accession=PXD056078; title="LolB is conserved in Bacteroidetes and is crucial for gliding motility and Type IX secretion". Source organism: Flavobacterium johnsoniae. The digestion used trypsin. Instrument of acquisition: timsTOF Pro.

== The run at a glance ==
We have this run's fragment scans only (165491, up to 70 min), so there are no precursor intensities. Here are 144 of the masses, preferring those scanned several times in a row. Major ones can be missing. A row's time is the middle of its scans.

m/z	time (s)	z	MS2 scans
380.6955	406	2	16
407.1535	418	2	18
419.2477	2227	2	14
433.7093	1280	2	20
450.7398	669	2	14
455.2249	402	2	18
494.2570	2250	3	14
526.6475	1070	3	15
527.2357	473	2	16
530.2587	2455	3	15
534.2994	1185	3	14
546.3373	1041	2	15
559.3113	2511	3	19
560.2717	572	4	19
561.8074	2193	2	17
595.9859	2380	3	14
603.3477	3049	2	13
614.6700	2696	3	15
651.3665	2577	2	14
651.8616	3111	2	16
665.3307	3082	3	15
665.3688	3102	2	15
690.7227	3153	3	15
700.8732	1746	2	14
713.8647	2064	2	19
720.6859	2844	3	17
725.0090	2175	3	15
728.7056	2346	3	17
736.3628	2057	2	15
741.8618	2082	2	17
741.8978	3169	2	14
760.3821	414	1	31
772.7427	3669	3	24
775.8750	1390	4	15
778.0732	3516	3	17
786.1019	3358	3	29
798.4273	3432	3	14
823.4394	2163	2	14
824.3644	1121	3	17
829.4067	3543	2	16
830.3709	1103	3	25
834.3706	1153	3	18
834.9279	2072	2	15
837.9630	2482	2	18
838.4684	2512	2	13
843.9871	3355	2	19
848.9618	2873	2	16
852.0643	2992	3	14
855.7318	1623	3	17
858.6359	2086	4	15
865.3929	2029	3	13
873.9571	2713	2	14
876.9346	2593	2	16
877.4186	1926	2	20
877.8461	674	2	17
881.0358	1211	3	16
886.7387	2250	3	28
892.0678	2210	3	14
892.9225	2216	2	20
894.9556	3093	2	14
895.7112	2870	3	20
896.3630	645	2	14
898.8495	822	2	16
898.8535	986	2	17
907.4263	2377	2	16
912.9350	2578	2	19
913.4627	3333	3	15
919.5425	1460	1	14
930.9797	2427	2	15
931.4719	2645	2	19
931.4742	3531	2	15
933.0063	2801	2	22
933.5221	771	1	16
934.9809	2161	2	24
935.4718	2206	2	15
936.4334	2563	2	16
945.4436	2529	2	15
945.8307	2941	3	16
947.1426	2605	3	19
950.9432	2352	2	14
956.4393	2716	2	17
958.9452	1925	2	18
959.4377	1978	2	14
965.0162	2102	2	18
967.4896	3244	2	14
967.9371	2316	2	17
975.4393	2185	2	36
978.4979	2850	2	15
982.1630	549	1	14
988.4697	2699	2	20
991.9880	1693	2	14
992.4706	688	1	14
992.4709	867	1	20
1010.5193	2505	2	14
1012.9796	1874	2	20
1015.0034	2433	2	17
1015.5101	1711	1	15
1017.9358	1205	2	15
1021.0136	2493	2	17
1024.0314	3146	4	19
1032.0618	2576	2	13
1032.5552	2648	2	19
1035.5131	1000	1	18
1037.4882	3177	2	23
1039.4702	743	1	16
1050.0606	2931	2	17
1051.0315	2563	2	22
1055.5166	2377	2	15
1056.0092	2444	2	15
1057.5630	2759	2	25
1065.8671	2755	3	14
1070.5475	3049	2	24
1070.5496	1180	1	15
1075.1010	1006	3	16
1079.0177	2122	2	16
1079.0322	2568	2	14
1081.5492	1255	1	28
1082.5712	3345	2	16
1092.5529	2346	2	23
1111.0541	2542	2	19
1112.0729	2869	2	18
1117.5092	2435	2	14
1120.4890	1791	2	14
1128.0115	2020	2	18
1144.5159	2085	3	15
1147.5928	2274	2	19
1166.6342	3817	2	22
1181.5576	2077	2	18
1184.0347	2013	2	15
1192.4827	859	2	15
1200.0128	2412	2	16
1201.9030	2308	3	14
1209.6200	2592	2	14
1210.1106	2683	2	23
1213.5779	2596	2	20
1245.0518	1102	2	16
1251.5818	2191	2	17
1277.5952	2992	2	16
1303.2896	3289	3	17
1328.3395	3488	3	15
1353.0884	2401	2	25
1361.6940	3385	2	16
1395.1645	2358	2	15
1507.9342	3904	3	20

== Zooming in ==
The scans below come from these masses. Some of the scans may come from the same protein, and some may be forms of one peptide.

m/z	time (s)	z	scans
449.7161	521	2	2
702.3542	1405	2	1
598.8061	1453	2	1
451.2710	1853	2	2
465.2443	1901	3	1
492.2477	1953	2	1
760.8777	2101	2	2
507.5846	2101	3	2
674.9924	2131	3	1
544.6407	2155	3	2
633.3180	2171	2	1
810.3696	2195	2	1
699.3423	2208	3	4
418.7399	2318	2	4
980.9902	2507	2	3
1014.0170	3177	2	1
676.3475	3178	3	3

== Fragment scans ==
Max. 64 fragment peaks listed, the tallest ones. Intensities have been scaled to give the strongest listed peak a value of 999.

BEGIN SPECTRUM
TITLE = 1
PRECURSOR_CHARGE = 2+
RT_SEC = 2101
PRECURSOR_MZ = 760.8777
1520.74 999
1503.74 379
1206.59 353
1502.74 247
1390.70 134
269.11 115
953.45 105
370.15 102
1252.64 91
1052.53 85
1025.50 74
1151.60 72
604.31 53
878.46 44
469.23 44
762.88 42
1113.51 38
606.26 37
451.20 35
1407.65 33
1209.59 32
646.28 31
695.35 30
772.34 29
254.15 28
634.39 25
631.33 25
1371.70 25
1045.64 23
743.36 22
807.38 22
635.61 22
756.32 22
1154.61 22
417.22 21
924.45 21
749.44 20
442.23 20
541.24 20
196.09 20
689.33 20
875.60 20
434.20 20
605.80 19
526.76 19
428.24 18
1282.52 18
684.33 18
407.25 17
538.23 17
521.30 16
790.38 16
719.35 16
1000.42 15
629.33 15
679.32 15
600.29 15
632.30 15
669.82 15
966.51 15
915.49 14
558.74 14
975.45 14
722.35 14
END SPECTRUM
Top candidate: MHTVSSEDLNLFK
Estimated probability: 99%
Source protein: Cytokinin riboside 5'-monophosphate phosphoribohydrolase (Fjoh_4510, A5FBB5)
Marked peaks: 521.30 = y4 | 634.39 = y5 +L | 878.46 = y7 +ED | 1052.53 = y9 +SS | 1151.60 = y10 +V | 1252.64 = y11 +T | 695.35 = y12^2 +H | 269.11 = b2 +MH | 370.15 = b3 +T | 469.23 = b4 +V | 772.34 = b7 +SSE | 1000.42 = b9 +DL | 1371.70 = y12-H2O | 1520.74 = parent

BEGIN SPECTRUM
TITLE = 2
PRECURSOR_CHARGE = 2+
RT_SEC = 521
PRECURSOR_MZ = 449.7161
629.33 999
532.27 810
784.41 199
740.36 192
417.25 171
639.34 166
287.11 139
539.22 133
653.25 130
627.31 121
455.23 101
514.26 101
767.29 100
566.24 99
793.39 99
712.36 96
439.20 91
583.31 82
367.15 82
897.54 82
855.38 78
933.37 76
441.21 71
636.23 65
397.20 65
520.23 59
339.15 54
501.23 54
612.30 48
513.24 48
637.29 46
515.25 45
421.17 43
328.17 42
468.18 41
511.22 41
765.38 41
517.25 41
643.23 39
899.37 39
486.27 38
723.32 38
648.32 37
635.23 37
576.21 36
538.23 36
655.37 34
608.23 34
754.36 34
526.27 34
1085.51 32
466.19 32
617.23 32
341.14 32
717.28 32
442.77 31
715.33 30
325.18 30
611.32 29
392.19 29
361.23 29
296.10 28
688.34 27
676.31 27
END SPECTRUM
Top candidate: not identified

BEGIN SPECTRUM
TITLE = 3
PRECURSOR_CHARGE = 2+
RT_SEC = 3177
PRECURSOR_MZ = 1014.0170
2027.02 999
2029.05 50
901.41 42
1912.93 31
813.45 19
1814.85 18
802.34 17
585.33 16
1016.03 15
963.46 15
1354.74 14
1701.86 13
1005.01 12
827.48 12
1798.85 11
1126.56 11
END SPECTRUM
Top candidate: IVDTEDEVVDVLDKFYK
Estimated probability: 90%
Source protein: Cytokinin riboside 5'-monophosphate phosphoribohydrolase (Fjoh_4510, A5FBB5)
Marked peaks: 585.33 = y4 | 813.45 = y6 +LD | 1354.74 = y11 | 1814.85 = y15 | 802.34 = b7 | 901.41 = b8 +V | 1005.01 = parent-H2O^2

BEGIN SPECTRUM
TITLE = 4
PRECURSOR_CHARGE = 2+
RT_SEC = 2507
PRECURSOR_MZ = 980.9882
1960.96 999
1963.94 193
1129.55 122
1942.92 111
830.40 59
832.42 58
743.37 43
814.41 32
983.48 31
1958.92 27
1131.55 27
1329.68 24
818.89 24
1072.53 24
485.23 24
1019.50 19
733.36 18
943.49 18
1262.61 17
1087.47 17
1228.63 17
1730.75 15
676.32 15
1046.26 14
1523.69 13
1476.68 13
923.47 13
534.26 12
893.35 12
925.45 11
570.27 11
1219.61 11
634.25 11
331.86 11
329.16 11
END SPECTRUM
Top candidate: LGQDAFTVGEISPENIDR
Estimated probability: 90%
Source protein: Ppx/GppA phosphatase (SAMN05444388_1023, A0A1M6XVZ3)
Marked peaks: 743.37 = y6 | 830.40 = y7 +S | 943.49 = y8 +I | 1072.53 = y9 +E | 1129.55 = y10 +G | 1228.63 = y11 +V | 1329.68 = y12 +T | 485.23 = b5 | 733.36 = b7 +FT | 832.42 = b8 +V | 1131.55 = b11 +GEI | 814.41 = b8-H2O | 1960.96 = parent

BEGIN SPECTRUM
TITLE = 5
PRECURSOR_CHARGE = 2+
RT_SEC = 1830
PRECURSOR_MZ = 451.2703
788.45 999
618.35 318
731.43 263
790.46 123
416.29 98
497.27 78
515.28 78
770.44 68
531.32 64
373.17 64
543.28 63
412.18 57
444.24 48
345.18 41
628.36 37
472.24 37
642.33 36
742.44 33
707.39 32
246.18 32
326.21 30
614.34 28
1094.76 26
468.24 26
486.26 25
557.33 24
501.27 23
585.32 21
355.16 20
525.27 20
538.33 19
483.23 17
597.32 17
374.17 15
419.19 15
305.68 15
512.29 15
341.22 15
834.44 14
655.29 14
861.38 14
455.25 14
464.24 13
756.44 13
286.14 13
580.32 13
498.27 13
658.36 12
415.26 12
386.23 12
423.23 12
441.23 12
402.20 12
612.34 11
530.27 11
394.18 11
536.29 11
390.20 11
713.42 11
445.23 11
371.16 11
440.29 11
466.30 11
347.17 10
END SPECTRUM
Top candidate: IGLSDGIVK
Estimated probability: 99%
Source protein: Ppx/GppA phosphatase (SAMN05444388_1023, A0A1M6XVZ3)
Marked peaks: 246.18 = y2 +VK | 416.29 = y4 +GI | 531.32 = y5 +D | 618.35 = y6 +S | 731.43 = y7 +L | 788.45 = y8 +G | 486.26 = b5 | 543.28 = b6 +G | 713.42 = y7-H2O | 770.44 = y8-H2O | 468.24 = b5-H2O | 525.27 = b6-H2O | 515.28 = a6 | 286.14 = internal DGI | 373.17 = internal GLSD

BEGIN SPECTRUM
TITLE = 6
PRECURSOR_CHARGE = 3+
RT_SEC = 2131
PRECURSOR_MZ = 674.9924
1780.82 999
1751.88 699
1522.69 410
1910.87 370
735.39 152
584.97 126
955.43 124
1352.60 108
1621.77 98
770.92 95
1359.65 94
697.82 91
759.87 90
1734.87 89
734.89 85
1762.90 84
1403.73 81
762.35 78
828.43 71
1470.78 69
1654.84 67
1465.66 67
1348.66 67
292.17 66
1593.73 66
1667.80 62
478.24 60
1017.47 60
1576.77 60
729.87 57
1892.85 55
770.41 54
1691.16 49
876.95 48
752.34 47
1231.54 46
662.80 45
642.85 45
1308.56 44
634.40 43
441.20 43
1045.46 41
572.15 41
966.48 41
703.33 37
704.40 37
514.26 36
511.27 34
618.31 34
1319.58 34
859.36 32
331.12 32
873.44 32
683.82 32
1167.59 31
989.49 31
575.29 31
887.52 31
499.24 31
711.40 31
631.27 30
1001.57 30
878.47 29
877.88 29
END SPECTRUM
Top candidate: LEDFDNDEDKVIQDSLK
Estimated probability: 60%
Source protein: Cytokinin riboside 5'-monophosphate phosphoribohydrolase (Fjoh_4510, A5FBB5), if the peptide is right
Marked peaks: 759.87 = y13^2 | 1780.82 = y15 +DF | 955.43 = y16^2 +E | 1892.85 = y16-NH3 | 331.12 = internal QDS
Probable co-eluting peptide: YKWSVSGDREDAAGVPDAPSHFQHTAGLVFK [z=5] - 292.17 = b2 | 478.24 = b3 | 634.40 = y6 | 1522.69 = b14 | 1621.77 = b15 | 1654.84 = y15 | 1751.88 = y16

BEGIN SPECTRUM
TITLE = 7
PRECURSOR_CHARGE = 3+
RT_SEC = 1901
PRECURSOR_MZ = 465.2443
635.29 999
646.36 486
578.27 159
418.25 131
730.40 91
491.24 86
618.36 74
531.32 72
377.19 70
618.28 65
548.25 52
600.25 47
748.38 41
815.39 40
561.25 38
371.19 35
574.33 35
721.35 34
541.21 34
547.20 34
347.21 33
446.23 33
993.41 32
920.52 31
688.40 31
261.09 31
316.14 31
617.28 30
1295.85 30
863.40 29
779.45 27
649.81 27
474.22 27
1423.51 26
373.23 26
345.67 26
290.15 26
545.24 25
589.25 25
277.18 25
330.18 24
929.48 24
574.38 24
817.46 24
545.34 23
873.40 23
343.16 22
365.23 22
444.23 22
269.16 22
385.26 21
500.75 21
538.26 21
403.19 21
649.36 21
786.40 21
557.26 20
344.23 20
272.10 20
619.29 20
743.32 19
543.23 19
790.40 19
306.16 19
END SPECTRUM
Top candidate: KFAAIDIGSNAMR
Estimated probability: 99%
Source protein: Ppx/GppA phosphatase (SAMN05444388_1023, A0A1M6XVZ3)
Marked peaks: 306.16 = y2 +MR | 377.19 = y3 +A | 491.24 = y4 +N | 578.27 = y5 +S | 635.29 = y6 +G | 748.38 = y7 +I | 863.40 = y8 +D | 347.21 = b3 +KFA | 418.25 = b4 +A | 531.32 = b5 +I | 646.36 = b6 +D | 474.22 = y4-NH3 | 561.25 = y5-NH3 | 617.28 = y6-H2O | 330.18 = b3-NH3 | 500.75 = b10-NH3^2 | 618.36 = a6 | 371.19 = internal AAID

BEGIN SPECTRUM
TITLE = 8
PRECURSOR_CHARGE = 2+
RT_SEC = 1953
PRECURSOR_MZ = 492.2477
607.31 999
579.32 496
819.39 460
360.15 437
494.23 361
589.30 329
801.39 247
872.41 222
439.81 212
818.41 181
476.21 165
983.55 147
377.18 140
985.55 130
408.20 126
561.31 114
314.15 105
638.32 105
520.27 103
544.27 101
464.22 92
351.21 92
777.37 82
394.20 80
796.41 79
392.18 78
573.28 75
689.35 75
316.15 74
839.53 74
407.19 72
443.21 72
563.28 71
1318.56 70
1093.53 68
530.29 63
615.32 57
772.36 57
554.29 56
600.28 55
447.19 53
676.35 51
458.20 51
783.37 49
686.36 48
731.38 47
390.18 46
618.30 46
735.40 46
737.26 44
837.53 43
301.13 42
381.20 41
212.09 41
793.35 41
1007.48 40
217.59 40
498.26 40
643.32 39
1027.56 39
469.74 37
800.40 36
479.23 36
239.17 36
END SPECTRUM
Top candidate: KYDLSPNF
Estimated probability: 98%
Source protein: Cytokinin riboside 5'-monophosphate phosphoribohydrolase (Fjoh_4510, A5FBB5)
Marked peaks: 377.18 = y3 +PNF | 464.22 = y4 +S | 407.19 = b3 +KYD | 520.27 = b4 +L | 607.31 = b5 +S | 818.41 = b7 +PN | 360.15 = y3-NH3 | 447.19 = y4-NH3 | 589.30 = b5-H2O | 686.36 = b6-H2O | 800.40 = b7-H2O | 801.39 = b7-NH3 | 579.32 = a5 | 392.18 = internal YDL

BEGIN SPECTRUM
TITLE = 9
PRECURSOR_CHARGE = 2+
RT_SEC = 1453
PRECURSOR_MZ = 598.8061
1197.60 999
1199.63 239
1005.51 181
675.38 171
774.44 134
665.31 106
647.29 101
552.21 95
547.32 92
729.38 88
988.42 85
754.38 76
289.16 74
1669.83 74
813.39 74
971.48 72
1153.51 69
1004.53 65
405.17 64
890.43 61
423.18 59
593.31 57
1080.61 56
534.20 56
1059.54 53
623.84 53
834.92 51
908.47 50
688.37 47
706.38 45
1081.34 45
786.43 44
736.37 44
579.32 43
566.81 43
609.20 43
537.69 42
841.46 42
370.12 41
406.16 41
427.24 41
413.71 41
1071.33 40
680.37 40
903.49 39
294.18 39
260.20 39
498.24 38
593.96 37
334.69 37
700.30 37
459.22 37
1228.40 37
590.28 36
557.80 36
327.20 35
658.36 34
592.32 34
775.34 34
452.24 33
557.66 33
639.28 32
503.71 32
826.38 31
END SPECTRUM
Top candidate: HGIDGIISDNR
Estimated probability: 90%
Source protein: Glycosyltransferase (BKM63_04060, A0A1J7CUT7)
Marked peaks: 289.16 = y2 +NR | 1059.54 = y10 | 593.31 = b6 | 706.38 = b7 +I | 688.37 = b7-H2O | 890.43 = b9-H2O | 590.28 = parent-NH3^2

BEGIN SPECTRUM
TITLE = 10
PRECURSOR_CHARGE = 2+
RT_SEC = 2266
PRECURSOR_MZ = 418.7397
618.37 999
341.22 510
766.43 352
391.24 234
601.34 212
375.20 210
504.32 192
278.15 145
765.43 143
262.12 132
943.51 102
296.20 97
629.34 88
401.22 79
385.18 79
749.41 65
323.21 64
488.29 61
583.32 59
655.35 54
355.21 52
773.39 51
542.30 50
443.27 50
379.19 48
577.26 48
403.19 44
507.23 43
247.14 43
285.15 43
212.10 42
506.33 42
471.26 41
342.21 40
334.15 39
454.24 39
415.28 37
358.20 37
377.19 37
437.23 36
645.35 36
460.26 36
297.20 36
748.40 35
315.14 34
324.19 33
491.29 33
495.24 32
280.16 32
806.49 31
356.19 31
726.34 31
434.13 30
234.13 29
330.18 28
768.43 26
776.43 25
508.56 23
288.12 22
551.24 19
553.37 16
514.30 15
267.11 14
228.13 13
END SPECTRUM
Top candidate: AFNLLMK
Estimated probability: 99%
Source protein: Ppx/GppA phosphatase (SAMN05444388_1023, A0A1M6XVZ3)
Marked peaks: 278.15 = y2 +MK | 391.24 = y3 +L | 504.32 = y4 +L | 618.37 = y5 +N | 765.43 = y6 +F | 601.34 = y5-NH3 | 748.40 = y6-NH3 | 542.30 = b5-NH3 | 341.22 = internal NLL | 375.20 = internal FNL | 488.29 = internal FNLL

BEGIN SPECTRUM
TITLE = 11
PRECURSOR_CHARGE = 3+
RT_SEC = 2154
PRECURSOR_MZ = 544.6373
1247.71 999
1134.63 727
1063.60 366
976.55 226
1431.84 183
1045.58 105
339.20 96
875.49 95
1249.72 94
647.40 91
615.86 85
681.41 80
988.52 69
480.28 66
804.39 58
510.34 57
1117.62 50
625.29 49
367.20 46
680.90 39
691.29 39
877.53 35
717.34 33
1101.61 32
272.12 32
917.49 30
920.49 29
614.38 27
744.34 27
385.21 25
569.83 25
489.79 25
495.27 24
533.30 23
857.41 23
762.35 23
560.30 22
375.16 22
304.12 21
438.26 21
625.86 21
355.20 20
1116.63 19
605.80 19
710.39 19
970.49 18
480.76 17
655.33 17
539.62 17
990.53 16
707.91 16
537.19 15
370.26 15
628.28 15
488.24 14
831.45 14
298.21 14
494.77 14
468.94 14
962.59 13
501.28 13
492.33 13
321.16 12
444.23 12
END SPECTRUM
Top candidate: EAAIIASTDLHHLIK
Estimated probability: 45%
Could also be: EAAIIASTDLHHLLK (prob. 45%)
I/L variants: identical fragment masses.
Source protein: Ppx/GppA phosphatase (SAMN05444388_1023, A0A1M6XVZ3)
Marked peaks (best match): 510.34 = y4 | 647.40 = y5 +H | 438.26 = y7^2 +DL | 976.55 = y8 +T | 1063.60 = y9 +S | 1134.63 = y10 +A | 1247.71 = y11 +I | 680.90 = y12^2 +I | 1431.84 = y13 +A | 272.12 = b3 +EAA | 385.21 = b4 +I | 492.33 = y4-H2O | 1045.58 = y9-H2O | 1116.63 = y10-H2O | 1117.62 = y10-NH3 | 615.86 = y11-NH3^2 | 707.91 = y13-NH3^2 | 367.20 = b4-H2O | 480.28 = b5-H2O

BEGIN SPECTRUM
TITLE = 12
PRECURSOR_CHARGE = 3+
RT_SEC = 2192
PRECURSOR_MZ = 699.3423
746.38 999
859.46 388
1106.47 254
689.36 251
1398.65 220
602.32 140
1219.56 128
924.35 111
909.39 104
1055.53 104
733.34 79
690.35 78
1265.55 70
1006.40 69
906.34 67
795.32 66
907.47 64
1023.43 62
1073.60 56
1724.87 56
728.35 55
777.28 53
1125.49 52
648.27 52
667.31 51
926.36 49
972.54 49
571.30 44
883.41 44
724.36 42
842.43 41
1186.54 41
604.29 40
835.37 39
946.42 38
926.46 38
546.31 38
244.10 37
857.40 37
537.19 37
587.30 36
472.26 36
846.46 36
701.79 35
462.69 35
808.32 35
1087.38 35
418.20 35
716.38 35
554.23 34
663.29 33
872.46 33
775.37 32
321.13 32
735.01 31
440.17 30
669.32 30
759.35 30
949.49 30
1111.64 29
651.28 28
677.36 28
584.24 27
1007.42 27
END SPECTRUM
Top candidate: TNTADYEEVTLIGSGGNINK
Estimated probability: 90%
Source protein: Ppx/GppA phosphatase (SAMN05444388_1023, A0A1M6XVZ3)
Marked peaks: 602.32 = y6 | 689.36 = y7 +S | 746.38 = y8 +G | 859.46 = y9 +I | 972.54 = y10 +L | 1073.60 = y11 +T | 795.32 = b7 | 924.35 = b8 +E | 1023.43 = b9 +V | 842.43 = y9-NH3 | 648.27 = b6-H2O | 906.34 = b8-H2O | 1006.40 = b9-NH3 | 1106.47 = b10-H2O | 1219.56 = b11-H2O

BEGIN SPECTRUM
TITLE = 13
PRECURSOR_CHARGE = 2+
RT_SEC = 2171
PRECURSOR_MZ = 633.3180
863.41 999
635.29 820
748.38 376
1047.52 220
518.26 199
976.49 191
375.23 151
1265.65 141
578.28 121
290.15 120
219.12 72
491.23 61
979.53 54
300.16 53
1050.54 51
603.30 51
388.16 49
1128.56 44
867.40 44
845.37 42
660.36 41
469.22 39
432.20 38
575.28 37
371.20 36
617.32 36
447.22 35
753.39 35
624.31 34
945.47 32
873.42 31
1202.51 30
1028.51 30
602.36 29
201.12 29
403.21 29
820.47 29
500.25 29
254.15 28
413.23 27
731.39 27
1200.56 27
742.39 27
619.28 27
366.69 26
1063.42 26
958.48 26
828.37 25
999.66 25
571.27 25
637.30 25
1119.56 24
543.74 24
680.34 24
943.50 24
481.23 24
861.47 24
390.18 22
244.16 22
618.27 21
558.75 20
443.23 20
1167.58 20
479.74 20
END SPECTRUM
Against scan 7, the neutral mass is about 128.09 Da lighter. The peaks in common include that scan's y4, y5, y6, y7 and y8. Moved by the same mass: that scan's b3 to 219.12 (b2 here), b4 to 290.15 (b3 here), b6 to 518.26 (b5 here).
Top candidate: FAAIDIGSNAMR
Estimated probability: 99%
Source protein: Ppx/GppA phosphatase (SAMN05444388_1023, A0A1M6XVZ3)
Marked peaks: 491.23 = y4 | 578.28 = y5 +S | 635.29 = y6 +G | 748.38 = y7 +I | 863.41 = y8 +D | 432.20 = y8^2 | 976.49 = y9 +I | 1047.52 = y10 +A | 219.12 = b2 +FA | 290.15 = b3 +A | 518.26 = b5 +ID | 618.27 = y6-NH3 | 958.48 = y9-H2O | 479.74 = y9-H2O^2 | 500.25 = b5-H2O | 624.31 = parent-H2O^2 | 371.20 = internal AAID

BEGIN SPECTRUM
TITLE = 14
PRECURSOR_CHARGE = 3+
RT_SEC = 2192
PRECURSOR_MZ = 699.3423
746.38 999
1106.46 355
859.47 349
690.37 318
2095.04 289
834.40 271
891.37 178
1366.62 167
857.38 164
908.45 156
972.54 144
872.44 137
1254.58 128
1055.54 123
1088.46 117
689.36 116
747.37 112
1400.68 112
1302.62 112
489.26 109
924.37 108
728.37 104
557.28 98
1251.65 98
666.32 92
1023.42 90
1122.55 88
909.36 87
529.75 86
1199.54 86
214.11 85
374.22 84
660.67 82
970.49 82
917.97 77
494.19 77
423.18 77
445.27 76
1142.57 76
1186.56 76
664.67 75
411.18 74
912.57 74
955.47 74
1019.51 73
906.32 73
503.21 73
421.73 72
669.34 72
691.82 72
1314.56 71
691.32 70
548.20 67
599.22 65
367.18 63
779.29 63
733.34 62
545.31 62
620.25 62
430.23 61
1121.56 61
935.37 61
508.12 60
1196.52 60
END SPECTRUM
Same precursor as scan 12 and at about the same time. The peaks in common include that scan's b9, y7, y8, y9 and y10.
Top candidate: TNTADYEEVTLIGSGGNINK
Estimated probability: 90%
Source protein: Ppx/GppA phosphatase (SAMN05444388_1023, A0A1M6XVZ3)
Marked peaks: 545.31 = y5 | 689.36 = y7 +SG | 746.38 = y8 +G | 859.47 = y9 +I | 430.23 = y9^2 | 972.54 = y10 +L | 503.21 = b5 | 924.37 = b8 +YEE | 1023.42 = b9 +V | 728.37 = y8-H2O | 421.73 = y9-NH3^2 | 1106.46 = b10-H2O

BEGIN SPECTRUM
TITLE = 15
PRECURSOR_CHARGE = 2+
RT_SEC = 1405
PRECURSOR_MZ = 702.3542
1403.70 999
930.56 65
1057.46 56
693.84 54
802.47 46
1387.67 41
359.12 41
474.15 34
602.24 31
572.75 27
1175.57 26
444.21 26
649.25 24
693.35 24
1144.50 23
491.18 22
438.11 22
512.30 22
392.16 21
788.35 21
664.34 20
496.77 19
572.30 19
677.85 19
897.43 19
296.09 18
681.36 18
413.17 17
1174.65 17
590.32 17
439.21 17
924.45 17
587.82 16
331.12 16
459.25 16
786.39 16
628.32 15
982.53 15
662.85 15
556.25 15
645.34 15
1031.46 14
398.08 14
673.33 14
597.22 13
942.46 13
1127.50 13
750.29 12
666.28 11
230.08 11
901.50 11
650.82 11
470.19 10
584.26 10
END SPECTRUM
Top candidate: NDEDKVIQDSLK
Estimated probability: 99%
Source protein: Cytokinin riboside 5'-monophosphate phosphoribohydrolase (Fjoh_4510, A5FBB5)
Marked peaks: 590.32 = y5 | 802.47 = y7 +VI | 930.56 = y8 +K | 1174.65 = y10 +ED | 587.82 = y10^2 | 645.34 = y11^2 +D | 359.12 = b3 +NDE | 474.15 = b4 +D | 602.24 = b5 +K | 942.46 = b8 +VIQ | 1057.46 = b9 +D | 1144.50 = b10 +S | 572.75 = b10^2 | 572.30 = y5-H2O | 924.45 = b8-H2O | 1127.50 = b10-NH3 | 331.12 = a3 | 693.35 = parent-H2O^2 | 693.84 = parent-NH3^2 | 1403.70 = parent | 444.21 = internal IQDS

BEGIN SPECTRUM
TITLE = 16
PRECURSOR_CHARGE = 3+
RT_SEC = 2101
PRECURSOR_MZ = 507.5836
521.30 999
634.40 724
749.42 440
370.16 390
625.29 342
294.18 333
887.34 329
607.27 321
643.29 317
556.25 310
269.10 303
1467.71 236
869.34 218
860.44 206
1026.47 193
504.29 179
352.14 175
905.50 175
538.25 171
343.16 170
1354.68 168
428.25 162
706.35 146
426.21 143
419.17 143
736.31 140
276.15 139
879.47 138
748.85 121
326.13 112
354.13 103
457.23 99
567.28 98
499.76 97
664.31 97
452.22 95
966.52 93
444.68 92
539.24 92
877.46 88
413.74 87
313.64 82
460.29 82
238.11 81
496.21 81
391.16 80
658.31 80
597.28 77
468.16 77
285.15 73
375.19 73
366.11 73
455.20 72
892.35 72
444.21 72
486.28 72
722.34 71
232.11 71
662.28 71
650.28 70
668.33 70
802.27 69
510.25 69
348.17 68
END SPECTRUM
The same neutral mass as scan 1, at another charge and at about the same time. Recurring here: that scan's b2, b3, y4 and y5.
Top candidate: MHTVSSEDLNLFK
Estimated probability: 99%
Source protein: Cytokinin riboside 5'-monophosphate phosphoribohydrolase (Fjoh_4510, A5FBB5)
Marked peaks: 294.18 = y2 +FK | 521.30 = y4 +NL | 634.40 = y5 +L | 749.42 = y6 +D | 269.10 = b2 +MH | 370.16 = b3 +T | 556.25 = b5 +VS | 643.29 = b6 +S | 887.34 = b8 +ED | 504.29 = y4-NH3 | 860.44 = y7-H2O | 352.14 = b3-H2O | 538.25 = b5-H2O | 869.34 = b8-H2O | 343.16 = internal DLN | 375.19 = internal TVSS

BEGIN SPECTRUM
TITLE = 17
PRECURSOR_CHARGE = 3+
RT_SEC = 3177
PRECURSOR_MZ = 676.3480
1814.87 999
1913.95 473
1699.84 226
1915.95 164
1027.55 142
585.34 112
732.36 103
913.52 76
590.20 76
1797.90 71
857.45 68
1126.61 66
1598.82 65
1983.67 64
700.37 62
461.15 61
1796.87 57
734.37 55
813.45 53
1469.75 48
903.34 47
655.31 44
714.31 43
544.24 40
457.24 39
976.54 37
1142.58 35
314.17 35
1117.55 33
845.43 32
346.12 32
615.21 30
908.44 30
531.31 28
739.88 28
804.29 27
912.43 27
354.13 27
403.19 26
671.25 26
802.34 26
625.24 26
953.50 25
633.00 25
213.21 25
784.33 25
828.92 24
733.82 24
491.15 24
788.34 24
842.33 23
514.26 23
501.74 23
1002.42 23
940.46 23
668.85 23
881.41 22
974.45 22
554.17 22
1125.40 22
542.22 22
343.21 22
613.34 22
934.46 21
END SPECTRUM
The same neutral mass as scan 3, in a different charge state and at about the same time. Shared peaks include that scan's b7, y4, y6 and y15.
Top candidate: IVDTEDEVVDVLDKFYK
Estimated probability: 99%
Source protein: Cytokinin riboside 5'-monophosphate phosphoribohydrolase (Fjoh_4510, A5FBB5)
Marked peaks: 457.24 = y3 +FYK | 585.34 = y4 +K | 700.37 = y5 +D | 813.45 = y6 +L | 1027.55 = y8 +DV | 1126.61 = y9 +V | 613.34 = y10^2 +V | 1469.75 = y12 +DE | 1699.84 = y14 +TE | 1814.87 = y15 +D | 1913.95 = y16 +V | 802.34 = b7 | 668.85 = y11-H2O^2 | 1796.87 = y15-H2O | 784.33 = b7-H2O | 314.17 = internal VVD | 461.15 = internal DTED

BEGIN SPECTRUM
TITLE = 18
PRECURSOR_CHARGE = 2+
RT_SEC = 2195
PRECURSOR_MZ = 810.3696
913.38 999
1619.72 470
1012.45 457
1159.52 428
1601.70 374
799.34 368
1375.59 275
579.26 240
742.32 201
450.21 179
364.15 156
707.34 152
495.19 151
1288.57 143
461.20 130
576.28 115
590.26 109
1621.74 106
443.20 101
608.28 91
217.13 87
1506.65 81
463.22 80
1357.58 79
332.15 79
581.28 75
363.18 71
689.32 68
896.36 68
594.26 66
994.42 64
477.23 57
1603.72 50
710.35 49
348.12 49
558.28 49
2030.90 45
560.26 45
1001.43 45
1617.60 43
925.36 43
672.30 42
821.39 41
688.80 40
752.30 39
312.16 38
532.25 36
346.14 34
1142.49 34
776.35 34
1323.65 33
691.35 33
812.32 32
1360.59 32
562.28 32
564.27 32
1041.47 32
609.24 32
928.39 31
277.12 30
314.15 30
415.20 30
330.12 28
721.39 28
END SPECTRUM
Top candidate: IMSEFVNGYESMGR
Estimated probability: 99%
Source protein: Cytokinin riboside 5'-monophosphate phosphoribohydrolase (Fjoh_4510, A5FBB5)
Marked peaks: 363.18 = y3 +MGR | 450.21 = y4 +S | 579.26 = y5 +E | 742.32 = y6 +Y | 799.34 = y7 +G | 913.38 = y8 +N | 1012.45 = y9 +V | 1159.52 = y10 +F | 1288.57 = y11 +E | 1375.59 = y12 +S | 1506.65 = y13 +M | 461.20 = b4 | 608.28 = b5 +F | 707.34 = b6 +V | 821.39 = b7 +N | 1041.47 = b9 +GY | 896.36 = y8-NH3 | 1142.49 = y10-NH3 | 1357.58 = y12-H2O | 314.15 = b3-H2O | 443.20 = b4-H2O | 590.26 = b5-H2O | 217.13 = a2 | 1619.72 = parent | 277.12 = internal EF | 346.14 = internal SEF-H2O | 348.12 = internal MSE | 364.15 = internal SEF | 495.19 = internal MSEF

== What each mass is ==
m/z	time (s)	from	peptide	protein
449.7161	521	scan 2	not assigned	-
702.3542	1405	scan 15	NDEDKVIQDSLK	Cytokinin riboside 5'-monophosphate phosphoribohydrolase (A5FBB5)
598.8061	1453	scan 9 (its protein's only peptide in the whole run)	HGIDGIISDNR	Glycosyltransferase (A0A1J7CUT7) (rests on one peptide)
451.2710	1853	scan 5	IGLSDGIVK	Ppx/GppA phosphatase (A0A1M6XVZ3)
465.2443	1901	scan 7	KFAAIDIGSNAMR	Ppx/GppA phosphatase (A0A1M6XVZ3)
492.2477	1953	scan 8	KYDLSPNF	Cytokinin riboside 5'-monophosphate phosphoribohydrolase (A5FBB5)
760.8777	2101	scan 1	MHTVSSEDLNLFK	Cytokinin riboside 5'-monophosphate phosphoribohydrolase (A5FBB5)
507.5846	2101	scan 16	MHTVSSEDLNLFK	Cytokinin riboside 5'-monophosphate phosphoribohydrolase (A5FBB5)
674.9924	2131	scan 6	LEDFDNDEDKVIQDSLK (uncertain)	Cytokinin riboside 5'-monophosphate phosphoribohydrolase (A5FBB5), if the peptide is right
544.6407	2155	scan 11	EAAIIASTDLHHLIK (I or L uncertain)	Ppx/GppA phosphatase (A0A1M6XVZ3)
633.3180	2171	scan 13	FAAIDIGSNAMR	Ppx/GppA phosphatase (A0A1M6XVZ3)
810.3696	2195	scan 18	IMSEFVNGYESMGR	Cytokinin riboside 5'-monophosphate phosphoribohydrolase (A5FBB5)
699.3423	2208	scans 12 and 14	TNTADYEEVTLIGSGGNINK	Ppx/GppA phosphatase (A0A1M6XVZ3)
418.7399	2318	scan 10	AFNLLMK	Ppx/GppA phosphatase (A0A1M6XVZ3)
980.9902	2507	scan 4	LGQDAFTVGEISPENIDR	Ppx/GppA phosphatase (A0A1M6XVZ3)
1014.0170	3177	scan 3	IVDTEDEVVDVLDKFYK	Cytokinin riboside 5'-monophosphate phosphoribohydrolase (A5FBB5)
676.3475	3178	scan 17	IVDTEDEVVDVLDKFYK	Cytokinin riboside 5'-monophosphate phosphoribohydrolase (A5FBB5)

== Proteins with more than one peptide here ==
- Scans 1, 3, 8, 15, 16, 17 and 18: 5 peptides of Cytokinin riboside 5'-monophosphate phosphoribohydrolase (Fjoh_4510, A5FBB5). These scans cover residues 8-19, 37-50 and 205-242 of its 242 residues. Scan 6 may belong here too.
- Scans 4, 5, 7, 10, 11, 12, 13 and 14: 7 peptides of Ppx/GppA phosphatase (SAMN05444388_1023, A0A1M6XVZ3). These scans cover residues 6-18, 46-63, 70-76, 120-134, 191-210 and 281-289 of its 296 residues.